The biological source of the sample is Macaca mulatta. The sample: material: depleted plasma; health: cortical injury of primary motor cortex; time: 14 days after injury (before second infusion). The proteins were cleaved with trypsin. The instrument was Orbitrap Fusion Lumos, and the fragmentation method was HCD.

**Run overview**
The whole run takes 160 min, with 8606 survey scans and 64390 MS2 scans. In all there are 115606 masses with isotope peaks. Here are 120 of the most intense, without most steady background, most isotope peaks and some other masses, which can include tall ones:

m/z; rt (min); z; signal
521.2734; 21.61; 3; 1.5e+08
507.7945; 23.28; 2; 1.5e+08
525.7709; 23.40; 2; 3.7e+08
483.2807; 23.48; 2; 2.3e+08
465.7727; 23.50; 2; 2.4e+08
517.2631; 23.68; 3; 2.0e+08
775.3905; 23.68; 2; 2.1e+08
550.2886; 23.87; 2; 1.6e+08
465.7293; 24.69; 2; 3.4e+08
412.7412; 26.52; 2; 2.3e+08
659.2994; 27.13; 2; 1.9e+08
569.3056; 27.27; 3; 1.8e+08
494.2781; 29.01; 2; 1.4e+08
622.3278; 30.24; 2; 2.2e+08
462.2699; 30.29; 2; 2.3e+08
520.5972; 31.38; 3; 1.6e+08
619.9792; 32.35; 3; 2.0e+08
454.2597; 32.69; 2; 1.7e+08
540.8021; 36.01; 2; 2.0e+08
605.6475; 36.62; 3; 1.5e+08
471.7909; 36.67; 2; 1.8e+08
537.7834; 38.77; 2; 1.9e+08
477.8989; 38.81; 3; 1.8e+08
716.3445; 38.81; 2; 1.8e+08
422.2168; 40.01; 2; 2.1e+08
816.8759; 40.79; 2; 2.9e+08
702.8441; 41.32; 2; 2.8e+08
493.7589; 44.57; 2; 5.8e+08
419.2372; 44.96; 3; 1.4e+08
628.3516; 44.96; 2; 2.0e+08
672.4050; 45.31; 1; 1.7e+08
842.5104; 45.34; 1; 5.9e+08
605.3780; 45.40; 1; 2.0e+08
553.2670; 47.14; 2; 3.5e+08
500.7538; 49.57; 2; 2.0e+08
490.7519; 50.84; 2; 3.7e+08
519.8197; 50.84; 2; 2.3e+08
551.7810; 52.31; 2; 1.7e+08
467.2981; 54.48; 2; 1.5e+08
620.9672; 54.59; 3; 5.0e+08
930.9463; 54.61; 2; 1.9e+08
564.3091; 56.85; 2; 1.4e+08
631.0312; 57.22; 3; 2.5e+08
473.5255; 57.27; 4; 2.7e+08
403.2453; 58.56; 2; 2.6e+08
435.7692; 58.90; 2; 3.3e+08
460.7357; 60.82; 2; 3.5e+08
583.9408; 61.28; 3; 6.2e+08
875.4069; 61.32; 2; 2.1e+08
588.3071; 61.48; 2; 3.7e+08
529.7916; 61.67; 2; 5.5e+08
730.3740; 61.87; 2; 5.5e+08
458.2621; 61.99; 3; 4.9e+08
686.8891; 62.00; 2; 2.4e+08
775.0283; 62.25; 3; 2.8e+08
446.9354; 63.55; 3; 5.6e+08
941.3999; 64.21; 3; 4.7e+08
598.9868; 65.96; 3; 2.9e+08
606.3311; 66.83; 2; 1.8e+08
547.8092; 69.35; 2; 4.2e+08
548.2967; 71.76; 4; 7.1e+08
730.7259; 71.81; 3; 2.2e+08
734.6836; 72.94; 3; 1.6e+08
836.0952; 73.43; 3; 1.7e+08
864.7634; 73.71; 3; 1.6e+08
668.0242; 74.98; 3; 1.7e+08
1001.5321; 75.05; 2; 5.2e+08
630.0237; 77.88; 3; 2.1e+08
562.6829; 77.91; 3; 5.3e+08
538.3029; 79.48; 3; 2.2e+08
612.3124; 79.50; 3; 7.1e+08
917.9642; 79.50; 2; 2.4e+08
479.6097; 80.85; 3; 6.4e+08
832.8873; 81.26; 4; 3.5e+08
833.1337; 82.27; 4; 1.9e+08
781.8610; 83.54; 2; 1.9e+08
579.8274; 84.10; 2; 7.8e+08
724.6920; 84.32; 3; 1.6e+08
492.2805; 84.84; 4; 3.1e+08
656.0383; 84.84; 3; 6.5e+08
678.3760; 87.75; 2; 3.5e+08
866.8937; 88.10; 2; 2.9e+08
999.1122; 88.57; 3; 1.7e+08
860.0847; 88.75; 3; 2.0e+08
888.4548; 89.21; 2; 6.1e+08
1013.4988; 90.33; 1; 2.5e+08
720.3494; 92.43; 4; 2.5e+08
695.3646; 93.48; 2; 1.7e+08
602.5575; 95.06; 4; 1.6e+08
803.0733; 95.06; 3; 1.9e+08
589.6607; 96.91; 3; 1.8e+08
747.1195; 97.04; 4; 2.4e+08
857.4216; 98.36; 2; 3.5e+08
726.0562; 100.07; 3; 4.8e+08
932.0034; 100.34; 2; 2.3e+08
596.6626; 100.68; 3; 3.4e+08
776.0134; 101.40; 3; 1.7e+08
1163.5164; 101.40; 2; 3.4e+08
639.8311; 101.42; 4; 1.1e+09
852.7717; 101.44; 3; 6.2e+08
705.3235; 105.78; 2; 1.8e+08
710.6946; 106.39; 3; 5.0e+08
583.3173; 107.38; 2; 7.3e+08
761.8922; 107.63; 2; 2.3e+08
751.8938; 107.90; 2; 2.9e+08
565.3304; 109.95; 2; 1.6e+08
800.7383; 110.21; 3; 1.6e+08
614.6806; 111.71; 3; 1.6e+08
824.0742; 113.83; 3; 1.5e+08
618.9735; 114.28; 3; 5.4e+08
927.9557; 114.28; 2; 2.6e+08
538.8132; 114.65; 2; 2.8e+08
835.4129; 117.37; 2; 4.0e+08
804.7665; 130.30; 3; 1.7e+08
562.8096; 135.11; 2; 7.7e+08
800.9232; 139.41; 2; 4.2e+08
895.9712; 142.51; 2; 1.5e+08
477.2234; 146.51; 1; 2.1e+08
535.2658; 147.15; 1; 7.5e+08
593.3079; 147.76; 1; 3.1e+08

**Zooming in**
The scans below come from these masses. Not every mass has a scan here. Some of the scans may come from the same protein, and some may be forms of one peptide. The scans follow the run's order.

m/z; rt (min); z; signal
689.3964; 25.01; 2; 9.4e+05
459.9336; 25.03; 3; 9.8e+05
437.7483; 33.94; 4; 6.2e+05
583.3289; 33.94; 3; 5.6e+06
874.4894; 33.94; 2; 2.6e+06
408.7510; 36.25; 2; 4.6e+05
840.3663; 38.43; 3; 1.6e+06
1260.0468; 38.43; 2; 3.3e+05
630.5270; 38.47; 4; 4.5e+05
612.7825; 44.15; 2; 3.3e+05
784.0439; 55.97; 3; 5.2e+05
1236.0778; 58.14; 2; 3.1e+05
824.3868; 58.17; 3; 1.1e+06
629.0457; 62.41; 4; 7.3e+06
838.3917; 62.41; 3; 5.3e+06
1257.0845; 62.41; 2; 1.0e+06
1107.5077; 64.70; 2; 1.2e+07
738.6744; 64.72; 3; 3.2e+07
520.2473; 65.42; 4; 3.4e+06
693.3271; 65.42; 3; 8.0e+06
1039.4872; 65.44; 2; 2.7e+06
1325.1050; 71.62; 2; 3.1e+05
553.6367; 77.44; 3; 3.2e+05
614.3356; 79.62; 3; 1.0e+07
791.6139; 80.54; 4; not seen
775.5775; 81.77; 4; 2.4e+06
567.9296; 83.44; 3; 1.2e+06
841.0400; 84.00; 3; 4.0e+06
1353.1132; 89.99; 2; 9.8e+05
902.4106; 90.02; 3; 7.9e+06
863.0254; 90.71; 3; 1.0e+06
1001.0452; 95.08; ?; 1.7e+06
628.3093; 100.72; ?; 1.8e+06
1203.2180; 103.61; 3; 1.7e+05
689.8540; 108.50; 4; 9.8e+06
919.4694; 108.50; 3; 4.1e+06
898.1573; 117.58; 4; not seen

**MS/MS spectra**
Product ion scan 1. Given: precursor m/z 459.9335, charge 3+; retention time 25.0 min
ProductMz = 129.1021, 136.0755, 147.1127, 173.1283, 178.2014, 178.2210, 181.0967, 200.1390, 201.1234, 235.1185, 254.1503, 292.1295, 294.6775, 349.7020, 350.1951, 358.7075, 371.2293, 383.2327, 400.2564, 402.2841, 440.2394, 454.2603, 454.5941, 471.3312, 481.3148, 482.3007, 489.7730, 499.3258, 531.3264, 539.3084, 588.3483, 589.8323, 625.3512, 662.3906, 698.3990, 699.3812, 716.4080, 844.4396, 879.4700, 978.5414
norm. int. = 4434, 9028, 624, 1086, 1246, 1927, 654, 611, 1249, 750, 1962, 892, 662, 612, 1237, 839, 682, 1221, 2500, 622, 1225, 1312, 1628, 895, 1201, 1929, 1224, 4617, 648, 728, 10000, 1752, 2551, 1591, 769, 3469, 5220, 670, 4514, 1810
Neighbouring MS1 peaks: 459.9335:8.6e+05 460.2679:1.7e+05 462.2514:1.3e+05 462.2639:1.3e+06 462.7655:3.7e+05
Assignments: 147.11 = y1 | 402.28 = y3 | 531.33 = y4 | 588.35 = y5 | 294.68 = y5++ | 716.41 = y6 | 358.71 = y6++ | 879.47 = y7 | 440.24 = y7++ | 978.54 = y8 | 489.77 = y8++ | 539.31 = y9++ | 589.83 = y10++ | 625.35 = y11++ | 200.14 = b2 | 400.26 = b4 | 499.33 = b5 | 662.39 = b6 | 129.10 = y1-H2O | 698.40 = y6-H2O | 699.38 = y6-NH3 | 349.70 = y6-H2O++ | 350.20 = y6-NH3++ | 383.23 = b4-NH3 | 481.31 = b5-H2O | 482.30 = b5-NH3 | 471.33 = a5 | 454.26 = p-NH3+++ | 173.13 = int(TV-CO) | 201.12 = int(TV) | 292.13 = int(YQ) | 371.23 = int(ATVV) | 136.08 = immonium Y | 454.59 = p-NH3+++ isotope
Assignment: KATVVYQGERVK 0.99
Source protein: Beta-2-glycoprotein 1 (EGK_08894, G7NJA8)

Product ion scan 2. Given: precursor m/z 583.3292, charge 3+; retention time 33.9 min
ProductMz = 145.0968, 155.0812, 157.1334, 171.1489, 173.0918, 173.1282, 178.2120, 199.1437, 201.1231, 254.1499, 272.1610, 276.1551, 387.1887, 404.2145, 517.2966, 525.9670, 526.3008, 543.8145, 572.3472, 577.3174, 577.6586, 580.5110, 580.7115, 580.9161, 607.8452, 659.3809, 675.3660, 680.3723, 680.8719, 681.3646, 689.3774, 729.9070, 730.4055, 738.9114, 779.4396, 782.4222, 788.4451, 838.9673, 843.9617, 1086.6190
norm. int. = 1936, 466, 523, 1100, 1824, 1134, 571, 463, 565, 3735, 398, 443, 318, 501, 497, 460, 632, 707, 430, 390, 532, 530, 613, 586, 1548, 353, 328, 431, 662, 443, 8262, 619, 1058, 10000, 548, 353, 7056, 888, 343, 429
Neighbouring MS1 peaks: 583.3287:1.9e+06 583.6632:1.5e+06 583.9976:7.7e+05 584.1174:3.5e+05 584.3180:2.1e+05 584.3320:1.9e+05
Assignments: 276.16 = y2 | 404.21 = y3 | 517.30 = y4 | 1086.62 = y9 | 543.81 = y9++ | 607.85 = y10++ | 689.38 = y11++ | 738.91 = y12++ | 788.45 = y13++ | 525.97 = y13+++ | 838.97 = y14++ | 173.09 = b2 | 272.16 = b3 | 387.19 = y3-NH3 | 680.37 = y11-H2O++ | 729.91 = y12-H2O++ | 779.44 = y13-H2O++ | 155.08 = b2-H2O | 254.15 = b3-H2O | 145.10 = a2 | 171.15 = int(VV-CO) | 173.13 = int(TV-CO) | 199.14 = int(VV) | 201.12 = int(TV) | 526.30 = y13+++ isotope | 680.87 = y11-H2O++ isotope | 730.41 = y12-H2O++ isotope
Assignment: ATVVYQGERVKIQEK 0.99
Source protein: Beta-2-glycoprotein 1 (EGK_08894, G7NJA8)

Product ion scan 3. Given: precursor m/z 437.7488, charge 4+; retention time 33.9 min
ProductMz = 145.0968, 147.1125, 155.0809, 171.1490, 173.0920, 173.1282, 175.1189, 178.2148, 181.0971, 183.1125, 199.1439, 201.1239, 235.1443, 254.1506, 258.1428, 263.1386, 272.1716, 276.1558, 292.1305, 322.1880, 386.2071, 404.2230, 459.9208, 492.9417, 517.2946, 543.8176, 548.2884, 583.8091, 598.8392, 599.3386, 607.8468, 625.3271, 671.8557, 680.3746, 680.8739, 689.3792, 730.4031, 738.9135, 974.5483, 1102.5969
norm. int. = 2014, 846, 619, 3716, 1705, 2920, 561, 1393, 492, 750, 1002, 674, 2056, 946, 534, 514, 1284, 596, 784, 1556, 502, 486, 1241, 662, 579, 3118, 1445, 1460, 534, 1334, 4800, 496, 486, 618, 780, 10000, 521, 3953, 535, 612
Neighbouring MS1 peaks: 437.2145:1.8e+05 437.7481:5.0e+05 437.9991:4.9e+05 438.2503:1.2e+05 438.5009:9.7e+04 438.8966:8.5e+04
Same neutral mass as scan 2, at another charge and at about the same time. Shared peaks include that scan's b2, y2, y4, y9++, y10++, y11++ and y12++.
Assignments: 147.11 = y1 | 276.16 = y2 | 517.29 = y4 | 543.82 = y9++ | 607.85 = y10++ | 689.38 = y11++ | 459.92 = y11+++ | 738.91 = y12++ | 492.94 = y12+++ | 173.09 = b2 | 258.14 = y2-H2O | 386.21 = y3-H2O | 598.84 = y10-H2O++ | 599.34 = y10-NH3++ | 680.37 = y11-H2O++ | 730.40 = y12-NH3++ | 155.08 = b2-H2O | 254.15 = b3-H2O | 145.10 = a2 | 171.15 = int(VV-CO) | 173.13 = int(TV-CO) | 183.11 = int(TV-H2O) | 199.14 = int(VV) | 201.12 = int(TV) | 235.14 = int(VY-CO) | 263.14 = int(VY) | 292.13 = int(YQ) | 680.87 = y11-H2O++ isotope
Assignment: ATVVYQGERVKIQEK 0.99
Source protein: Beta-2-glycoprotein 1 (EGK_08894, G7NJA8)

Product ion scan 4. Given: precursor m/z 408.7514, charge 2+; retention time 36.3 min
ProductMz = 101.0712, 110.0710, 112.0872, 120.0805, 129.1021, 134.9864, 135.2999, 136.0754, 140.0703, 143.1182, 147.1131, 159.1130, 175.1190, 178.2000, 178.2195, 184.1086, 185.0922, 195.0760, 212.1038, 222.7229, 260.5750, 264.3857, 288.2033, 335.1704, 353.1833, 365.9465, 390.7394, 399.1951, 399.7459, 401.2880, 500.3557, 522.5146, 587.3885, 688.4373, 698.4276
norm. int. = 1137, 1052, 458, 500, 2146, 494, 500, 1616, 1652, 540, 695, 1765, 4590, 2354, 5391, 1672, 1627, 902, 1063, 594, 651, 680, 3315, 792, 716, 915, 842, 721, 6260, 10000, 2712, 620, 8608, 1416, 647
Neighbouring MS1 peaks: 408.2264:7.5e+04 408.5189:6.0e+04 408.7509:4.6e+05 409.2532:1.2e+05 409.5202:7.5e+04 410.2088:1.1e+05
Assignments: 175.12 = y1 | 288.20 = y2 | 401.29 = y3 | 500.36 = y4 | 587.39 = y5 | 688.44 = y6 | 212.10 = b2-H2O | 101.07 = a1 | 399.75 = p-H2O++ | 112.09 = immonium R-NH3
Assignment: QTSVLIR 0.99
Source protein: Kazal-like domain-containing protein (EGK_16991, A0A8J8XZX8)

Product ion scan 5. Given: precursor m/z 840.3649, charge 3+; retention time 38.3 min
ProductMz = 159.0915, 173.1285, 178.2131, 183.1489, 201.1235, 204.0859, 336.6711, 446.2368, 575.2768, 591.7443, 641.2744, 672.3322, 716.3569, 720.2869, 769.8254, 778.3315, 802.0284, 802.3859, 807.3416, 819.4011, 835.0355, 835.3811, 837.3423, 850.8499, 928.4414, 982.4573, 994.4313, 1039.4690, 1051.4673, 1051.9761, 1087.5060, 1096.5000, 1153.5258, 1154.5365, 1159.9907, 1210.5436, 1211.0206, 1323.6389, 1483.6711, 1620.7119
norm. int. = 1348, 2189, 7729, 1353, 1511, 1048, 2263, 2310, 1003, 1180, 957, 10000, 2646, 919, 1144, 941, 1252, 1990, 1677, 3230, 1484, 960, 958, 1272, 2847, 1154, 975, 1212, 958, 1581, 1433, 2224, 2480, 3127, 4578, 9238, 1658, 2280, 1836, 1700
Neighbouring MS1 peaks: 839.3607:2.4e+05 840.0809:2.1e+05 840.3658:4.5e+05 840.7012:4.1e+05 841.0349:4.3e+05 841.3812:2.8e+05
Assignments: 446.24 = y4 | 575.28 = y5 | 672.33 = y6 | 336.67 = y6++ | 819.40 = y7 | 982.46 = y8 | 1039.47 = y9 | 1096.50 = y10 | 1153.53 = y11 | 1210.54 = y12 | 1323.64 = y13 | 1483.67 = y14 | 1620.71 = y15 | 994.43 = y18++ | 1051.47 = y19++ | 1159.99 = y21++ | 807.34 = y22+++ | 201.12 = b2 | 850.85 = b16++ | 802.39 = y7-NH3 | 173.13 = a2 | 1051.98 = y19++ isotope | 1154.54 = y11 isotope
Assignment: VTGC[Carbamidomethyl]NTEHHC[Carbamidomethyl]IGGGGYFPESSPR 0.99
Source protein: Fibrinogen C-terminal domain-containing protein (EGK_01516, G7ME81)

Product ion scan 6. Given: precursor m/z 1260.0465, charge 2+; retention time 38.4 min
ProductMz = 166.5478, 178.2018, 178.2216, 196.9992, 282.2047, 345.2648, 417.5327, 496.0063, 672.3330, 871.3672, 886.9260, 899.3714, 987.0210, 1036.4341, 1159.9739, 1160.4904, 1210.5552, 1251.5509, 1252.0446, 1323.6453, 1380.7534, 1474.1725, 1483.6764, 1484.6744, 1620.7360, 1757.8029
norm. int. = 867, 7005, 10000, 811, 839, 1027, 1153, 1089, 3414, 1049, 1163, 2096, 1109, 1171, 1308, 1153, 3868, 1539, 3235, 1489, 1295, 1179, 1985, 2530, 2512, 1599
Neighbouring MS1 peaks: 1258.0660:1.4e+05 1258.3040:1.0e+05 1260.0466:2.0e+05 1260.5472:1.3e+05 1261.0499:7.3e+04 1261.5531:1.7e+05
Same neutral mass as scan 5, in a different charge state and at about the same time. Recurring here: scan 5's y6, y12, y13, y14 and y15.
Assignments: 672.33 = y6 | 1210.56 = y12 | 1323.65 = y13 | 1483.68 = y14 | 1620.74 = y15 | 1757.80 = y16 | 899.37 = b8 | 1036.43 = b9 | 1251.55 = p-NH3++ | 1252.04 = p-NH3++ isotope | 1484.67 = y14 isotope
Assignment: VTGC[Carbamidomethyl]NTEHHC[Carbamidomethyl]IGGGGYFPESSPR 0.90
Source protein: Fibrinogen C-terminal domain-containing protein (EGK_01516, G7ME81)

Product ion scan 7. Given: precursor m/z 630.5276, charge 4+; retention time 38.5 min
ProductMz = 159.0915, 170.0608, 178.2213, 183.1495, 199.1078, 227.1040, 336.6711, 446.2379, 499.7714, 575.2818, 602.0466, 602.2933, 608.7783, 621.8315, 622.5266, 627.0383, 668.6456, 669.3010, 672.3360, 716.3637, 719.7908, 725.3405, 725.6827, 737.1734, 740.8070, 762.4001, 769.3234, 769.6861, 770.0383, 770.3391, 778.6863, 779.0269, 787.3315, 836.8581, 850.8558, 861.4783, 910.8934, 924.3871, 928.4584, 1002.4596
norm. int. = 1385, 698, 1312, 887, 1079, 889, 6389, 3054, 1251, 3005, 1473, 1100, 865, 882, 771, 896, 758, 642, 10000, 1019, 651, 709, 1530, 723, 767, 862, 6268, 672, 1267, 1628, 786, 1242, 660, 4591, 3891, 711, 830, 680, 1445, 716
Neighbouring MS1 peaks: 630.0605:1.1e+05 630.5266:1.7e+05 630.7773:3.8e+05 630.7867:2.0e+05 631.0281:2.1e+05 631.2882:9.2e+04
Same neutral mass as scan 5, in a different charge state and at about the same time. Shared peaks include scan 5's b16++, y4, y5, y6 and y6++.
Assignments: 446.24 = y4 | 575.28 = y5 | 672.34 = y6 | 336.67 = y6++ | 740.81 = b14++ | 769.32 = b15++ | 850.86 = b16++ | 924.39 = b17++ | 199.11 = int(PE-CO) | 227.10 = int(PE)
Assignment: VTGC[Carbamidomethyl]NTEHHC[Carbamidomethyl]IGGGGYFPESSPR 0.90
Source protein: Fibrinogen C-terminal domain-containing protein (EGK_01516, G7ME81)

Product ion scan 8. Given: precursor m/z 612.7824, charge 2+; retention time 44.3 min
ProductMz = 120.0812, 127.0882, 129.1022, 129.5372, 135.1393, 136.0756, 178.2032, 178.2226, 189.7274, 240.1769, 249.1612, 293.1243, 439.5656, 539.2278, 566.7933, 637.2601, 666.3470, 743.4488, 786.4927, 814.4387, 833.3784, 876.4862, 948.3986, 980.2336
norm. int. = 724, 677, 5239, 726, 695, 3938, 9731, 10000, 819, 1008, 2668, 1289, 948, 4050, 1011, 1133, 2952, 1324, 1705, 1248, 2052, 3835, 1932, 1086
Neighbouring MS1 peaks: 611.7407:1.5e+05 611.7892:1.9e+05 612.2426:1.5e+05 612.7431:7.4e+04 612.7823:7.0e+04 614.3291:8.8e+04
Assignments: 637.26 = y6 | 833.38 = y8 | 948.40 = y9 | 129.10 = y1-H2O | 249.16 = a2 | 136.08 = immonium Y
Assignment: IYDPVC[Carbamidomethyl]GTDGK 0.90
Source protein: Kazal-like domain-containing protein (EGK_16991, A0A8J8XZX8)

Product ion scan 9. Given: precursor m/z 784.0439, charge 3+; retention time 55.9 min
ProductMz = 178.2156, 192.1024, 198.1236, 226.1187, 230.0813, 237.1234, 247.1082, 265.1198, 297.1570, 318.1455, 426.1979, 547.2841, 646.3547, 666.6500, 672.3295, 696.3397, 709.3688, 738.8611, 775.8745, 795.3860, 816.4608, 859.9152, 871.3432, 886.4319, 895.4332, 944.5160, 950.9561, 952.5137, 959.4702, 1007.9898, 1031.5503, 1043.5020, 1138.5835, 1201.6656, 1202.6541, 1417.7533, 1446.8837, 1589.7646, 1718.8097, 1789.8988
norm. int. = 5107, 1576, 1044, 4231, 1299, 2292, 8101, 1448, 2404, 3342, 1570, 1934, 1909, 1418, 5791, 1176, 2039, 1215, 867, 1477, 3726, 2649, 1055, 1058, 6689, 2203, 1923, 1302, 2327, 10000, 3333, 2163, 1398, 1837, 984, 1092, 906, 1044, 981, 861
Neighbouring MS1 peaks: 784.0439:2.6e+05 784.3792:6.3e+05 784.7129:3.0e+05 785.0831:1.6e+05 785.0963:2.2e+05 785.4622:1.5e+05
Assignments: 547.28 = y4 | 646.35 = y5 | 816.46 = y7 | 944.52 = y8 | 1031.55 = y9 | 1201.67 = y11 | 709.37 = y13++ | 1589.76 = y15 | 795.39 = y15++ | 1718.81 = y16 | 859.92 = y16++ | 895.43 = y17++ | 959.47 = y18++ | 1007.99 = y19++ | 672.33 = y19+++ | 1043.50 = y20++ | 265.12 = b2 | 886.43 = y17-H2O++ | 950.96 = y18-NH3++ | 247.11 = b2-H2O | 318.15 = b3-H2O | 237.12 = a2 | 198.12 = int(PQ-CO) | 226.12 = int(PQ) | 297.16 = int(APQ) | 426.20 = int(PQAE)
Assignment: YTAPQAEGDSEGLSQGLVDREK 0.99
Source protein: Chromogranin-A (CHGA, A0A5F7Z8Q1)

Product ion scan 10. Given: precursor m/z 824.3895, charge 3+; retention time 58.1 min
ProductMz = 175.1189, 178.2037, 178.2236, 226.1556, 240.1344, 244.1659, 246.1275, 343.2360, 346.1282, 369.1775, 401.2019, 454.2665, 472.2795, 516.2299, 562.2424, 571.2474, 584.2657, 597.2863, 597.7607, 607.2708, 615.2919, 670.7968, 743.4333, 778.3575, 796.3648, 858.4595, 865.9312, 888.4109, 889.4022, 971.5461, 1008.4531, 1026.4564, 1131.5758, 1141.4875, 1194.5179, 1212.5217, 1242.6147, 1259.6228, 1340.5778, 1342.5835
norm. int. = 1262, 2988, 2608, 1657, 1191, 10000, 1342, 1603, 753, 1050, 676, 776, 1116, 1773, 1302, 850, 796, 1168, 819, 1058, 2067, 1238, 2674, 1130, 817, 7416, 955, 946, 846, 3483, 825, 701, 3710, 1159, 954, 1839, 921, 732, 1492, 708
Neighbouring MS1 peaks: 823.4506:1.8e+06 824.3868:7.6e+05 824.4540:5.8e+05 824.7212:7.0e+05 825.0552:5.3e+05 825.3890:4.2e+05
Assignments: 244.17 = y2 | 343.24 = y3 | 472.28 = y4 | 743.43 = y7 | 858.46 = y8 | 971.55 = y9 | 1131.58 = y10 | 1259.62 = y11 | 796.36 = b6 | 1026.46 = b8 | 1141.49 = b9 | 571.25 = b9++ | 1212.52 = b10 | 1340.58 = b11 | 670.80 = b11++ | 226.16 = y2-H2O | 454.27 = y4-H2O | 1242.61 = y11-NH3 | 240.13 = b2-H2O | 615.29 = b5-H2O | 778.36 = b6-H2O | 1008.45 = b8-H2O | 562.24 = b9-H2O++ | 1194.52 = b10-H2O | 597.76 = b10-H2O++ | 346.13 = int(TED) | 401.20 = int(GTIE)
Assignment: EKKC[Carbamidomethyl]SYTEDAQC[Carbamidomethyl]IDGTIEVPK 0.99
Source protein: Beta-2-glycoprotein 1 (EGK_08894, G7NJA8)

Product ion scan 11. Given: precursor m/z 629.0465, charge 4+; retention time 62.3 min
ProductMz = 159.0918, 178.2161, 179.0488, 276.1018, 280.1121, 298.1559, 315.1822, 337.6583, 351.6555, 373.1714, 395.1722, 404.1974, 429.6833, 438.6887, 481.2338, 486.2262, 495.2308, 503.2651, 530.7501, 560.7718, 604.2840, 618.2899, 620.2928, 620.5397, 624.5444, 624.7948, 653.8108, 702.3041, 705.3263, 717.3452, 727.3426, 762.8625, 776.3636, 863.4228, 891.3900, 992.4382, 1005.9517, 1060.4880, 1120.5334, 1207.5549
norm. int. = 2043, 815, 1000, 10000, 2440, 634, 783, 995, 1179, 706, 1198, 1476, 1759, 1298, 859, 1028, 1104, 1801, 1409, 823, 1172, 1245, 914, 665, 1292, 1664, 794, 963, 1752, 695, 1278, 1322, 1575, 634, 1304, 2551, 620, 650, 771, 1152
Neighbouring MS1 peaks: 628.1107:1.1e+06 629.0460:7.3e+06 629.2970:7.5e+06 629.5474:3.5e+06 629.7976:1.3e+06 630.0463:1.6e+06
Assignments: 179.05 = y1 | 276.10 = y2 | 404.20 = y3 | 503.27 = y4 | 618.29 = y5 | 705.33 = y6 | 776.36 = y7 | 891.39 = y8 | 992.44 = y9 | 1120.53 = y10 | 560.77 = y10++ | 653.81 = y11++ | 727.34 = y12++ | 762.86 = y13++ | 702.30 = b5 | 351.66 = b5++ | 395.17 = b6++ | 438.69 = b7++ | 495.23 = b8++ | 1060.49 = b9 | 530.75 = b9++ | 1207.55 = b10 | 604.28 = b10++ | 1005.95 = b17++ | 429.68 = b7-H2O++ | 486.23 = b8-H2O++ | 280.11 = a2 | 624.54 = p-H2O++++ | 624.79 = p-NH3++++ | 315.18 = int(WK) | 373.17 = int(ASDV) | 159.09 = immonium W
Assignment: C[Carbamidomethyl]FKEHSSLAFWKTDASDVKPC[Carbamidomethyl] 0.99
Source protein: Beta-2-glycoprotein 1 (EGK_08894, G7NJA8)

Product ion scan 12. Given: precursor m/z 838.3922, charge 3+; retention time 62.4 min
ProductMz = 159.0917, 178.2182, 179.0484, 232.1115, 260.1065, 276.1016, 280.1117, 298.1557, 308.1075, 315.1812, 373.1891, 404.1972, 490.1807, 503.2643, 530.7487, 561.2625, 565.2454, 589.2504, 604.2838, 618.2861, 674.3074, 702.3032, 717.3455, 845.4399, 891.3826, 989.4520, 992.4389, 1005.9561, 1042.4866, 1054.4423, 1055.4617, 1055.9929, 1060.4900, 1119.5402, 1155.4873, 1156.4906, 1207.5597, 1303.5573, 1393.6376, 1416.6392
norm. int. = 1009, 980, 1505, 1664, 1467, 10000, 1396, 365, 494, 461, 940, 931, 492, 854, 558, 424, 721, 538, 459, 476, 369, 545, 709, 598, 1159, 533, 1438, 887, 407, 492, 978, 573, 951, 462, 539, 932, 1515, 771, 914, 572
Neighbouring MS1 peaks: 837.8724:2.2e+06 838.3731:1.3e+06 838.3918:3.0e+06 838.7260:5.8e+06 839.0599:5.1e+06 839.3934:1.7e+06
The same neutral mass as scan 11, in a different charge state and at about the same time. The peaks in common include that scan's b10++, b17++, y1, y2, y3, y4, y8 and y9.
Assignments: 179.05 = y1 | 276.10 = y2 | 404.20 = y3 | 503.26 = y4 | 891.38 = y8 | 992.44 = y9 | 308.11 = b2 | 565.25 = b4 | 702.30 = b5 | 989.45 = b8 | 1060.49 = b9 | 530.75 = b9++ | 1207.56 = b10 | 604.28 = b10++ | 1393.64 = b11 | 1005.96 = b17++ | 1119.54 = b19++ | 1042.49 = b9-H2O | 280.11 = a2 | 674.31 = a5 | 315.18 = int(WK) | 159.09 = immonium W
Assignment: C[Carbamidomethyl]FKEHSSLAFWKTDASDVKPC[Carbamidomethyl] 0.99
Source protein: Beta-2-glycoprotein 1 (EGK_08894, G7NJA8)

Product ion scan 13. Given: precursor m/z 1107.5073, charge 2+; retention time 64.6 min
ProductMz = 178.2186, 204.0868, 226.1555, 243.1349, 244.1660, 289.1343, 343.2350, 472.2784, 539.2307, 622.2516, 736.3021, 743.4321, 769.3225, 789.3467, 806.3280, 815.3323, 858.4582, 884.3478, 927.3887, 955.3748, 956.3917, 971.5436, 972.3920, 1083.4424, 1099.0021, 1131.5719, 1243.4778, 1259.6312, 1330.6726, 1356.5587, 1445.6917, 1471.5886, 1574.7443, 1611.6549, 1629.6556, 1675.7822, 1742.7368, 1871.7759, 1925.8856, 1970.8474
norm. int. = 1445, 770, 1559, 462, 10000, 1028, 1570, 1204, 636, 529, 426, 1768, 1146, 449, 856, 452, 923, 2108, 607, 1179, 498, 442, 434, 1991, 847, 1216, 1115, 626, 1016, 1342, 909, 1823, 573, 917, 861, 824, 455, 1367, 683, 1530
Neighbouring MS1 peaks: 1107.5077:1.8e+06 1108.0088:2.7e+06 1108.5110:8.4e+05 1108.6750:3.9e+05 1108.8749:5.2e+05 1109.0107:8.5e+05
Compared with scan 10, the neutral mass is about 257.15 Da lighter. The peaks in common include that scan's y2, y3, y4, y7, y8, y9, y10 and y11. Shifted by that mass: that scan's b6 to 539.23 (b4 here), b8 to 769.32 (b6 here), b9 to 884.35 (b7 here), b10 to 955.37 (b8 here), b11 to 1083.44 (b9 here).
Assignments: 244.17 = y2 | 343.24 = y3 | 472.28 = y4 | 743.43 = y7 | 858.46 = y8 | 971.54 = y9 | 1131.57 = y10 | 1259.63 = y11 | 1330.67 = y12 | 1445.69 = y13 | 1574.74 = y14 | 1675.78 = y15 | 1925.89 = y17 | 289.13 = b2 | 539.23 = b4 | 769.32 = b6 | 884.35 = b7 | 955.37 = b8 | 1083.44 = b9 | 1243.48 = b10 | 1356.56 = b11 | 1471.59 = b12 | 736.30 = b12++ | 1629.66 = b14 | 815.33 = b14++ | 1742.74 = b15 | 1871.78 = b16 | 1970.85 = b17 | 226.16 = y2-H2O | 1611.65 = b14-H2O | 806.33 = b14-H2O++ | 927.39 = b16-H2O++ | 1099.00 = p-NH3++ | 243.13 = int(IE)
Assignment: KC[Carbamidomethyl]SYTEDAQC[Carbamidomethyl]IDGTIEVPK 0.99
Source protein: Beta-2-glycoprotein 1 (EGK_08894, G7NJA8)

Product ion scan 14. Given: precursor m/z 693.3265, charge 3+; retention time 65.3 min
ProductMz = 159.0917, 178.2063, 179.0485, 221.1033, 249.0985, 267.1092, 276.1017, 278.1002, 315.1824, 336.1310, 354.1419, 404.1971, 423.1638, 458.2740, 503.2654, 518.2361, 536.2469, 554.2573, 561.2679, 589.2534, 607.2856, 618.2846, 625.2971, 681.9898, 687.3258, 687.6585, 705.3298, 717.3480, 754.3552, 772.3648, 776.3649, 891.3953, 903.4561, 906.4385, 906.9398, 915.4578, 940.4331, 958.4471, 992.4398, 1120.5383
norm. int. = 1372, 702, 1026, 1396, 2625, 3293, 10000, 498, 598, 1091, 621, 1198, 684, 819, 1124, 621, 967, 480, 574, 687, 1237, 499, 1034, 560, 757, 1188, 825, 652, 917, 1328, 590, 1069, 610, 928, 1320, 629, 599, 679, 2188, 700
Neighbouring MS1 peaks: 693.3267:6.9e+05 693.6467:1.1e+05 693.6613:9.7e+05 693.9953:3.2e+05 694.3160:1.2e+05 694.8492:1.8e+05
Relative to scan 12, the neutral mass is about 435.20 Da lighter. The peaks in common include scan 12's y1, y2, y3, y4, y8 and y9. Shifted by that mass: scan 12's b5 to 267.11 (b2 here), b8 to 554.26 (b5 here), b9 to 625.30 (b6 here), b10 to 772.36 (b7 here), b11 to 958.45 (b8 here).
Assignments: 179.05 = y1 | 276.10 = y2 | 404.20 = y3 | 503.27 = y4 | 705.33 = y6 | 776.36 = y7 | 891.40 = y8 | 992.44 = y9 | 1120.54 = y10 | 906.44 = y16++ | 267.11 = b2 | 354.14 = b3 | 554.26 = b5 | 625.30 = b6 | 772.36 = b7 | 958.45 = b8 | 687.33 = b12++ | 249.10 = b2-H2O | 336.13 = b3-H2O | 423.16 = b4-H2O | 536.25 = b5-H2O | 607.29 = b6-H2O | 754.36 = b7-H2O | 940.43 = b8-H2O | 687.66 = p-NH3+++ | 315.18 = int(WK) | 159.09 = immonium W | 906.94 = y16++ isotope
Assignment: EHSSLAFWKTDASDVKPC[Carbamidomethyl] 0.99
Source protein: Beta-2-glycoprotein 1 (EGK_08894, G7NJA8)

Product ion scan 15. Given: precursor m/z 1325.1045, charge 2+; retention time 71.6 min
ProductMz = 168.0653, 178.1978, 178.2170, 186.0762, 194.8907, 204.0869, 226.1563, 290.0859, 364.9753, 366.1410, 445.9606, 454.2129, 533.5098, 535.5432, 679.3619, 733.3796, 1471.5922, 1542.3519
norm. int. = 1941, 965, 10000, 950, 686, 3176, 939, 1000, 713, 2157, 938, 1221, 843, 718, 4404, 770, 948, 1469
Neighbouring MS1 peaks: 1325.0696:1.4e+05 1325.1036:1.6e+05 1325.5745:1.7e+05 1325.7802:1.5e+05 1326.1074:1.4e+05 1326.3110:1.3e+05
Assignments: 454.21 = y3 | 679.36 = y5 | 1471.59 = b12
Assignment: KC[Carbamidomethyl]SYTEDAQC[Carbamidomethyl]IDGTIEVPKC[Carbamidomethyl]FK 0.60
Source protein: Beta-2-glycoprotein 1 (EGK_08894, G7NJA8), if the peptide is right

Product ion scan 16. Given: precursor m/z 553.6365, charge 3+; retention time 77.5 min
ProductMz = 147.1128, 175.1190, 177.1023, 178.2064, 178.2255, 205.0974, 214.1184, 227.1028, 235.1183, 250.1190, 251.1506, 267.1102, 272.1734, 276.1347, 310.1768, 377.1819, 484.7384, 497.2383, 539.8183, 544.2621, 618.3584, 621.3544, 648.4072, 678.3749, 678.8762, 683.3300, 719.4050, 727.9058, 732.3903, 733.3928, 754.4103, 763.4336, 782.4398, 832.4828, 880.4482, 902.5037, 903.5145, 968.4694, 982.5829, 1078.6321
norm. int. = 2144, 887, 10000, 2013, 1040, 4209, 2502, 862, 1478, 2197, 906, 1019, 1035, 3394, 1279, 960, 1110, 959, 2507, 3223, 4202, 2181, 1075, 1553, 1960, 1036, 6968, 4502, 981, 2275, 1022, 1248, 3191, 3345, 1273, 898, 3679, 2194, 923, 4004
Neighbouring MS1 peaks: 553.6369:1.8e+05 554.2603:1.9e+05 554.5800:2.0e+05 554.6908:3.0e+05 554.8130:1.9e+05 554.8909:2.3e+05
Assignments: 147.11 = y1 | 310.18 = y2 | 782.44 = y6 | 1078.63 = y9 | 539.82 = y9++ | 621.35 = y10++ | 678.37 = y11++ | 727.91 = y12++ | 205.10 = b2 | 177.10 = a2 | 214.12 = int(VN) | 377.18 = int(VNY) | 678.88 = y11++ isotope
Assignment: GFVNYPAKPVLYYK 0.99
Source protein: Beta-2-glycoprotein 1 (EGK_08894, G7NJA8)

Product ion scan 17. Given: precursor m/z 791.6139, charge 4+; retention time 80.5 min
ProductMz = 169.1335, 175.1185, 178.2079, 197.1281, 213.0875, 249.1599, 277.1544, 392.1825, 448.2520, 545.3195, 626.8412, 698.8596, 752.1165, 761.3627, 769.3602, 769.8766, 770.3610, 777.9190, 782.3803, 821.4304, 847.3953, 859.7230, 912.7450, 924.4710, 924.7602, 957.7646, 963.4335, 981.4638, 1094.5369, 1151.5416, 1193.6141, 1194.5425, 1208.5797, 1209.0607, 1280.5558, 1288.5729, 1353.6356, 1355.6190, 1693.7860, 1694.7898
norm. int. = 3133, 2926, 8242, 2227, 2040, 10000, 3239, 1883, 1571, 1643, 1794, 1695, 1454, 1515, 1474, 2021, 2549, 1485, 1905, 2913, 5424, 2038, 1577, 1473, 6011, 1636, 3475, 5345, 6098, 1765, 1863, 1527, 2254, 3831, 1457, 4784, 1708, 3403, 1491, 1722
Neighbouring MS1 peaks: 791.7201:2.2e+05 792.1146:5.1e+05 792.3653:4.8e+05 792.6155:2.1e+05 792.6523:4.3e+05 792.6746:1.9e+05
Assignments: 175.12 = y1 | 545.32 = y4 | 821.43 = y6 | 981.46 = y7 | 1094.54 = y8 | 1193.61 = y9 | 1353.64 = y10 | 1693.79 = y13 | 847.40 = y13++ | 1288.57 = y21++ | 924.76 = y23+++ | 277.15 = b2 | 392.18 = b3 | 249.16 = a2 | 169.13 = int(PV-CO) | 197.13 = int(PV) | 213.09 = int(DP) | 1694.79 = y13 isotope
Assignment: IYDPVC[Carbamidomethyl]GTDGKTYPNEC[Carbamidomethyl]VLC[Carbamidomethyl]FENQKR 0.90
Source protein: Kazal-like domain-containing protein (EGK_16991, A0A8J8XZX8)

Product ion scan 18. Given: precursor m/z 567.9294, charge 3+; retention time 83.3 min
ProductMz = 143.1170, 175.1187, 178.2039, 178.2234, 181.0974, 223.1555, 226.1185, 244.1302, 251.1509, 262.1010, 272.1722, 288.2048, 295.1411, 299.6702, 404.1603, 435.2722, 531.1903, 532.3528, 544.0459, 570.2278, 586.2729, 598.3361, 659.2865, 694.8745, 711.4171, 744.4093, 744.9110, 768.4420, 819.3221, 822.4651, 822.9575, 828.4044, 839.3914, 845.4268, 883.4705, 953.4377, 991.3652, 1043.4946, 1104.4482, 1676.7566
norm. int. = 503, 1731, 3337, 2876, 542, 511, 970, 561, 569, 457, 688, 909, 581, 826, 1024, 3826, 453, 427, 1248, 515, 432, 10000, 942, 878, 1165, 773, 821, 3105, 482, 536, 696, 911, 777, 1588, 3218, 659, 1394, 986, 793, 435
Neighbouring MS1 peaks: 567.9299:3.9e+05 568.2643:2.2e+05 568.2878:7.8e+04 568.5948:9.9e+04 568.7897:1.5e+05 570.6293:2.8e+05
Assignments: 175.12 = y1 | 288.20 = y2 | 435.27 = y3 | 598.34 = y4 | 299.67 = y4++ | 711.42 = y5 | 768.44 = y6 | 883.47 = y7 | 1043.49 = y8 | 244.13 = b2 | 404.16 = b3 | 659.29 = b6 | 819.32 = b7 | 991.37 = b9 | 1104.45 = b10 | 226.12 = b2-H2O | 570.23 = b5-H2O | 531.19 = int(PSAC[Carbamidomethyl]D)
Assignment: DKC[Carbamidomethyl]PSAC[Carbamidomethyl]DGLYFLR 0.99
Source protein: Fibrinogen C-terminal domain-containing protein (EGK_01516, G7ME81)

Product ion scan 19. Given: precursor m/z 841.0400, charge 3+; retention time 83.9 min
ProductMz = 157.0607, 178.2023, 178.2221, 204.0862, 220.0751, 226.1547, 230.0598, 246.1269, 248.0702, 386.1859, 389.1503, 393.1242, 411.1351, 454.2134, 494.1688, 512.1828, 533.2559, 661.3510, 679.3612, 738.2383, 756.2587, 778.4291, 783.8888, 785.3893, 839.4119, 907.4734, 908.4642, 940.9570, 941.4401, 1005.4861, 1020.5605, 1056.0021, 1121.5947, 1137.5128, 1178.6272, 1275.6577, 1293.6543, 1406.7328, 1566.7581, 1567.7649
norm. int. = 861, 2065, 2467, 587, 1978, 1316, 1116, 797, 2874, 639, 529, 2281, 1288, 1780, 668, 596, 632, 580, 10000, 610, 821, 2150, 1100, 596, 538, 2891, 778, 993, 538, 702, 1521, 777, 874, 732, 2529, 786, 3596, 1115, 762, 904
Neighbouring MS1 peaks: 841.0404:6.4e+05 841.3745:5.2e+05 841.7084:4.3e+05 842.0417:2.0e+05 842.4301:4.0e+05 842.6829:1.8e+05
Assignments: 454.21 = y3 | 679.36 = y5 | 778.43 = y6 | 907.47 = y7 | 1020.56 = y8 | 1121.59 = y9 | 1178.63 = y10 | 1293.65 = y11 | 1406.73 = y12 | 1566.76 = y13 | 783.89 = y13++ | 940.96 = y16++ | 1005.49 = y17++ | 1056.00 = y18++ | 1137.51 = y19++ | 248.07 = b2 | 411.14 = b3 | 512.18 = b4 | 756.26 = b6 | 1275.66 = y11-H2O | 839.41 = y14-NH3++ | 230.06 = b2-H2O | 393.12 = b3-H2O | 494.17 = b4-H2O | 738.24 = b6-H2O | 220.08 = a2 | 226.15 = int(PK) | 386.19 = int(PKC[Carbamidomethyl]) | 389.15 = int(C[Carbamidomethyl]ID) | 533.26 = int(PKC[Carbamidomethyl]F) | 1567.76 = y13 isotope
Assignment: C[Carbamidomethyl]SYTEDAQC[Carbamidomethyl]IDGTIEVPKC[Carbamidomethyl]FK 0.99
Source protein: Beta-2-glycoprotein 1 (EGK_08894, G7NJA8)

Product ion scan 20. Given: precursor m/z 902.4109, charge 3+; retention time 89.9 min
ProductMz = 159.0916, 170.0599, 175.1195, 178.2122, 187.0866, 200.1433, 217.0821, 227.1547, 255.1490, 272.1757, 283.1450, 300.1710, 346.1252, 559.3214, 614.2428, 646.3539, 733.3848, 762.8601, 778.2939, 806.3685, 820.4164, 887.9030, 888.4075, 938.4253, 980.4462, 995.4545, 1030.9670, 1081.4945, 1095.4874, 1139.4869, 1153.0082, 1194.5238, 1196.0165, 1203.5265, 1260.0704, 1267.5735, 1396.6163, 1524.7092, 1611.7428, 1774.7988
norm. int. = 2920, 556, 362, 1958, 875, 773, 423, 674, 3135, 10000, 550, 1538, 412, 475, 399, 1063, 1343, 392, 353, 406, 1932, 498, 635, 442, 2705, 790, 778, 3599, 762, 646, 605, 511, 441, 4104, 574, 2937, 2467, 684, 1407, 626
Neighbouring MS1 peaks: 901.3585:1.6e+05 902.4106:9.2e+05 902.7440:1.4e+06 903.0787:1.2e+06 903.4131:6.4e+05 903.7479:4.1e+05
Assignments: 175.12 = y1 | 272.18 = y2 | 559.32 = y5 | 646.35 = y6 | 733.38 = y7 | 820.42 = y8 | 980.45 = y9 | 1081.49 = y10 | 1267.57 = y11 | 1396.62 = y12 | 1524.71 = y13 | 762.86 = y13++ | 1611.74 = y14 | 806.37 = y14++ | 1774.80 = y15 | 887.90 = y15++ | 938.43 = y16++ | 995.45 = y17++ | 1030.97 = y18++ | 1095.49 = y19++ | 1153.01 = y20++ | 1203.53 = y21++ | 1260.07 = y22++ | 300.17 = b2 | 255.15 = y2-NH3 | 1194.52 = y21-H2O++ | 217.08 = int(TD) | 346.13 = int(TDE) | 159.09 = immonium W | 888.41 = y15++ isotope
Assignment: WITDEANTYSKEWTC[Carbamidomethyl]SSSSSLPR 0.99
Source protein: Fibrinogen C-terminal domain-containing protein (EGK_01516, G7ME81)

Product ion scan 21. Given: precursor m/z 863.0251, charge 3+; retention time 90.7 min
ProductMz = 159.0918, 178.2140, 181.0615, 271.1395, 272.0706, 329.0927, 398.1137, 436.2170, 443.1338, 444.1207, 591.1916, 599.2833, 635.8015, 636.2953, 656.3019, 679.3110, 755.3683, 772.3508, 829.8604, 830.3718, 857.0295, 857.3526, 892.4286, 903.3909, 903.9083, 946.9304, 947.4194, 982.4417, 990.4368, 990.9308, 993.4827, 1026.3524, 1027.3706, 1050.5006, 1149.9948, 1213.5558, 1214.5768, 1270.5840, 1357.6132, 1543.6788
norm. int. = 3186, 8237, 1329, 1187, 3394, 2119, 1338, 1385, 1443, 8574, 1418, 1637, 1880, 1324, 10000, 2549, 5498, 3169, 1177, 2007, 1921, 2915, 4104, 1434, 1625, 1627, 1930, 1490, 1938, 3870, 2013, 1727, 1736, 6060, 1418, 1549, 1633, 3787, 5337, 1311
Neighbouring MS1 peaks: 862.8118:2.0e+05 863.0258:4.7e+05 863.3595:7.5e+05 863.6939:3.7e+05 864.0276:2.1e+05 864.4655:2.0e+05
Assignments: 436.22 = y4 | 599.28 = y5 | 656.30 = y6 | 755.37 = y7 | 892.43 = y8 | 993.48 = y9 | 1050.50 = y10 | 1213.56 = y11 | 1270.58 = y12 | 635.80 = y12++ | 1357.61 = y13 | 679.31 = y13++ | 1543.68 = y14 | 772.35 = y14++ | 829.86 = y15++ | 903.39 = y16++ | 946.93 = y17++ | 990.44 = y18++ | 1149.99 = y21++ | 272.07 = b2-NH3 | 329.09 = b3-NH3 | 443.13 = b4-H2O | 444.12 = b4-NH3 | 591.19 = b5-NH3 | 1026.35 = b9-H2O | 857.03 = p-H2O+++ | 857.35 = p-NH3+++ | 159.09 = immonium W | 990.93 = y18++ isotope
Assignment: QC[Carbamidomethyl]GDFSSFDWSGYGTHVGYSSSR 0.99
Source protein: Fibrinogen C-terminal domain-containing protein (EGK_01516, G7ME81)

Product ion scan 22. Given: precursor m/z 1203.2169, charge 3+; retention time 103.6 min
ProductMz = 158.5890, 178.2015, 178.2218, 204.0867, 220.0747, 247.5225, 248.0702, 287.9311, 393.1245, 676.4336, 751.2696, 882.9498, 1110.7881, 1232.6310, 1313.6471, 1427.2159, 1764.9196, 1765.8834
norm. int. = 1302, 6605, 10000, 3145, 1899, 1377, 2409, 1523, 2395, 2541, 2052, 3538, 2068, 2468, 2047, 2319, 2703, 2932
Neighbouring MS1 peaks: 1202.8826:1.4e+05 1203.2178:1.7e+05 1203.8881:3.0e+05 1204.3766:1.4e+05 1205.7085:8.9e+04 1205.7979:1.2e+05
Assignments: 1232.63 = y10 | 1764.92 = y14 | 882.95 = y14++ | 248.07 = b2 | 158.59 = y2-NH3++ | 393.12 = b3-H2O | 220.07 = a2
Assignment: C[Carbamidomethyl]SYTEDAQC[Carbamidomethyl]IDGTIEVPKC[Carbamidomethyl]FKEHSSLAFWK at M+1 0.60
Source protein: Beta-2-glycoprotein 1 (EGK_08894, G7NJA8), if the peptide is right

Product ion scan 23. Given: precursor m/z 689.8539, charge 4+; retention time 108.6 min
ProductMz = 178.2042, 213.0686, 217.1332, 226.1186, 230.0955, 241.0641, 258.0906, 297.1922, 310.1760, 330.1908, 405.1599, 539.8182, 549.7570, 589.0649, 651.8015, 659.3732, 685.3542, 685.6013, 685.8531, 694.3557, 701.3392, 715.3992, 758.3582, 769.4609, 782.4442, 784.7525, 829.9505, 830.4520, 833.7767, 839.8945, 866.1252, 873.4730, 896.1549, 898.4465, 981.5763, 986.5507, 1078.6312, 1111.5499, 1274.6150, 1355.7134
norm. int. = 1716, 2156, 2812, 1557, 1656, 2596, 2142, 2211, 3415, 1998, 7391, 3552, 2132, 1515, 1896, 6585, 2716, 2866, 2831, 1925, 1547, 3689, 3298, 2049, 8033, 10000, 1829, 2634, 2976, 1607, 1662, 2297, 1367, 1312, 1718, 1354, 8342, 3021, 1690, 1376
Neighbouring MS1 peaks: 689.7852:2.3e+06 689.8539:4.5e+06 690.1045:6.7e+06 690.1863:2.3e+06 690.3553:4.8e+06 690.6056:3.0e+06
Compared with scan 16, this peptide measures about 1097.50 Da heavier. Shared peaks include scan 16's y2, y6, y9 and y9++.
Assignments: 310.18 = y2 | 782.44 = y6 | 981.58 = y8 | 1078.63 = y9 | 539.82 = y9++ | 829.95 = y14++ | 784.75 = y20+++ | 833.78 = y21+++ | 866.13 = y22+++ | 258.09 = b2 | 405.16 = b3 | 549.76 = b9++ | 651.80 = b11++ | 701.34 = b12++ | 758.36 = b13++ | 839.89 = b14++ | 230.10 = a2 | 685.35 = p-H2O++++ | 685.60 = p-NH3++++ | 297.19 = int(PAK) | 694.36 = int(PLRPDN[Deamidated]) | 685.85 = p-NH3++++ isotope | 830.45 = y14++ isotope
Assignment: C[Carbamidomethyl]PFPLRPDN[Deamidated]GFVNYPAKPVLYYK 0.90
Source protein: Beta-2-glycoprotein 1 (EGK_08894, G7NJA8)

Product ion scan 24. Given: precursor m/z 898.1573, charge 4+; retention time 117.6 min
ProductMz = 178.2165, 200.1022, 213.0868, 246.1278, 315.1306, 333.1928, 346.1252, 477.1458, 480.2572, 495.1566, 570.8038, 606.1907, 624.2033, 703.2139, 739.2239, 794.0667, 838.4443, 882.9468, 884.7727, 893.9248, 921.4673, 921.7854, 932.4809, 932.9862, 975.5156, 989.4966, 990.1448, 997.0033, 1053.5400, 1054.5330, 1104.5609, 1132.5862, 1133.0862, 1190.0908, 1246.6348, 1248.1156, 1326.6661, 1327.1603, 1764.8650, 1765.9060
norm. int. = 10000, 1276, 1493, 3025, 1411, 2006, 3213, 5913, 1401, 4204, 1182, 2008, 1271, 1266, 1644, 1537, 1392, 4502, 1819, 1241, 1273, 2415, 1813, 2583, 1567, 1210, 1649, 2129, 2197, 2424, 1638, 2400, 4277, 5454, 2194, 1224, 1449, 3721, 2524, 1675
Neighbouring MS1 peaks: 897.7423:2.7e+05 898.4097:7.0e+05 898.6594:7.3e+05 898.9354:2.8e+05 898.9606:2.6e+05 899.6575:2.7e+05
Assignments: 333.19 = y2 | 480.26 = y3 | 838.44 = y7 | 975.52 = y8 | 1104.56 = y9 | 1764.87 = y14 | 882.95 = y14++ | 932.48 = y15++ | 997.00 = y16++ | 1053.54 = y17++ | 1132.59 = y19++ | 1190.09 = y20++ | 1246.63 = y21++ | 1326.67 = y22++ | 884.77 = y22+++ | 989.50 = y25+++ | 495.16 = b4 | 624.20 = b5 | 739.22 = b6 | 477.15 = b4-H2O | 606.19 = b5-H2O | 200.10 = int(AQ) | 315.13 = int(DAQ) | 346.13 = int(TED) | 932.99 = y15++ isotope | 1133.09 = y19++ isotope | 1327.16 = y22++ isotope
Assignment: C[Pyro-carbamidomethyl]SYTEDAQC[Carbamidomethyl]IDGTIEVPKC[Carbamidomethyl]FKEHSSLAFWK 0.70
Source protein: Beta-2-glycoprotein 1 (EGK_08894, G7NJA8), if the peptide is right

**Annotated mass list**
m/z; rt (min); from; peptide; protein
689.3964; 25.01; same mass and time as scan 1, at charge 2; KATVVYQGERVK; Beta-2-glycoprotein 1 (G7NJA8)
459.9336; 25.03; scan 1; KATVVYQGERVK; Beta-2-glycoprotein 1 (G7NJA8)
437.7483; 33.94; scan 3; ATVVYQGERVKIQEK; Beta-2-glycoprotein 1 (G7NJA8)
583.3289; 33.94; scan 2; ATVVYQGERVKIQEK; Beta-2-glycoprotein 1 (G7NJA8)
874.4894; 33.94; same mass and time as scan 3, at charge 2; ATVVYQGERVKIQEK; Beta-2-glycoprotein 1 (G7NJA8)
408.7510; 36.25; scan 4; QTSVLIR; Kazal-like domain-containing protein (A0A8J8XZX8)
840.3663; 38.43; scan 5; VTGC[Carbamidomethyl]NTEHHC[Carbamidomethyl]IGGGGYFPESSPR; Fibrinogen C-terminal domain-containing protein (G7ME81)
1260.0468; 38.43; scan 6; VTGC[Carbamidomethyl]NTEHHC[Carbamidomethyl]IGGGGYFPESSPR; Fibrinogen C-terminal domain-containing protein (G7ME81)
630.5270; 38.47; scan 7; VTGC[Carbamidomethyl]NTEHHC[Carbamidomethyl]IGGGGYFPESSPR; Fibrinogen C-terminal domain-containing protein (G7ME81)
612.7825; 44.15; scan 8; IYDPVC[Carbamidomethyl]GTDGK; Kazal-like domain-containing protein (A0A8J8XZX8)
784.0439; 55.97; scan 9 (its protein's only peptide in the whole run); YTAPQAEGDSEGLSQGLVDREK; CHGA (rests on one peptide)
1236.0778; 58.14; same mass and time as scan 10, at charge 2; EKKC[Carbamidomethyl]SYTEDAQC[Carbamidomethyl]IDGTIEVPK; Beta-2-glycoprotein 1 (G7NJA8)
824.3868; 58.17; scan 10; EKKC[Carbamidomethyl]SYTEDAQC[Carbamidomethyl]IDGTIEVPK; Beta-2-glycoprotein 1 (G7NJA8)
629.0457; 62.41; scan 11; C[Carbamidomethyl]FKEHSSLAFWKTDASDVKPC[Carbamidomethyl]; Beta-2-glycoprotein 1 (G7NJA8)
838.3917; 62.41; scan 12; C[Carbamidomethyl]FKEHSSLAFWKTDASDVKPC[Carbamidomethyl]; Beta-2-glycoprotein 1 (G7NJA8)
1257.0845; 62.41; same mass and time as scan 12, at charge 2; C[Carbamidomethyl]FKEHSSLAFWKTDASDVKPC[Carbamidomethyl]; Beta-2-glycoprotein 1 (G7NJA8)
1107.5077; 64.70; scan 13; KC[Carbamidomethyl]SYTEDAQC[Carbamidomethyl]IDGTIEVPK; Beta-2-glycoprotein 1 (G7NJA8)
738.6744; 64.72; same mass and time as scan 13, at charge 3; KC[Carbamidomethyl]SYTEDAQC[Carbamidomethyl]IDGTIEVPK; Beta-2-glycoprotein 1 (G7NJA8)
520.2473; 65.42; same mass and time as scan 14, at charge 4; EHSSLAFWKTDASDVKPC[Carbamidomethyl]; Beta-2-glycoprotein 1 (G7NJA8)
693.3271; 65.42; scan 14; EHSSLAFWKTDASDVKPC[Carbamidomethyl]; Beta-2-glycoprotein 1 (G7NJA8)
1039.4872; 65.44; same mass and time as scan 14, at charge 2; EHSSLAFWKTDASDVKPC[Carbamidomethyl]; Beta-2-glycoprotein 1 (G7NJA8)
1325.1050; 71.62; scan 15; KC[Carbamidomethyl]SYTEDAQC[Carbamidomethyl]IDGTIEVPKC[Carbamidomethyl]FK (uncertain); Beta-2-glycoprotein 1 (G7NJA8), if the peptide is right
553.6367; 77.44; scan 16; GFVNYPAKPVLYYK; Beta-2-glycoprotein 1 (G7NJA8)
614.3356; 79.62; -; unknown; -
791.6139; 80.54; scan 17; IYDPVC[Carbamidomethyl]GTDGKTYPNEC[Carbamidomethyl]VLC[Carbamidomethyl]FENQKR; Kazal-like domain-containing protein (A0A8J8XZX8)
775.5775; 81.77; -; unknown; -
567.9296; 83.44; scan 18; DKC[Carbamidomethyl]PSAC[Carbamidomethyl]DGLYFLR; Fibrinogen C-terminal domain-containing protein (G7ME81)
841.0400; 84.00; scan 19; C[Carbamidomethyl]SYTEDAQC[Carbamidomethyl]IDGTIEVPKC[Carbamidomethyl]FK; Beta-2-glycoprotein 1 (G7NJA8)
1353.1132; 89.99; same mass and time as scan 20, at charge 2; WITDEANTYSKEWTC[Carbamidomethyl]SSSSSLPR; Fibrinogen C-terminal domain-containing protein (G7ME81)
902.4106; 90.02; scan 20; WITDEANTYSKEWTC[Carbamidomethyl]SSSSSLPR; Fibrinogen C-terminal domain-containing protein (G7ME81)
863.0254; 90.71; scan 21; QC[Carbamidomethyl]GDFSSFDWSGYGTHVGYSSSR; Fibrinogen C-terminal domain-containing protein (G7ME81)
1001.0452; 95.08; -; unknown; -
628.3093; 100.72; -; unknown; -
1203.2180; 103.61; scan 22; C[Carbamidomethyl]SYTEDAQC[Carbamidomethyl]IDGTIEVPKC[Carbamidomethyl]FKEHSSLAFWK at M+1 (uncertain); Beta-2-glycoprotein 1 (G7NJA8), if the peptide is right
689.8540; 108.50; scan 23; C[Carbamidomethyl]PFPLRPDN[Deamidated]GFVNYPAKPVLYYK; Beta-2-glycoprotein 1 (G7NJA8)
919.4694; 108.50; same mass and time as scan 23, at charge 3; C[Carbamidomethyl]PFPLRPDN[Deamidated]GFVNYPAKPVLYYK; Beta-2-glycoprotein 1 (G7NJA8)
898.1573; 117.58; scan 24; C[Pyro-carbamidomethyl]SYTEDAQC[Carbamidomethyl]IDGTIEVPKC[Carbamidomethyl]FKEHSSLAFWK (uncertain); Beta-2-glycoprotein 1 (G7NJA8), if the peptide is right

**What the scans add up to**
- Scans 1, 2, 3, 10, 11, 12, 13, 14, 16, 19 and 23: 9 peptides of Beta-2-glycoprotein 1 (EGK_08894, G7NJA8). These scans cover residues 205-227, 270-285 and 304-345 of its 345 residues. Scans 15, 22 and 24 may belong here too.
- Scans 4, 8 and 17: 3 peptides of Kazal-like domain-containing protein (EGK_16991, A0A8J8XZX8). These scans cover residues 42-74 of its 79 residues.
- Scans 5, 6, 7, 18, 20 and 21: 4 peptides of Fibrinogen C-terminal domain-containing protein (EGK_01516, G7ME81). These scans cover residues 17-39, 46-59 and 256-301 of its 313 residues.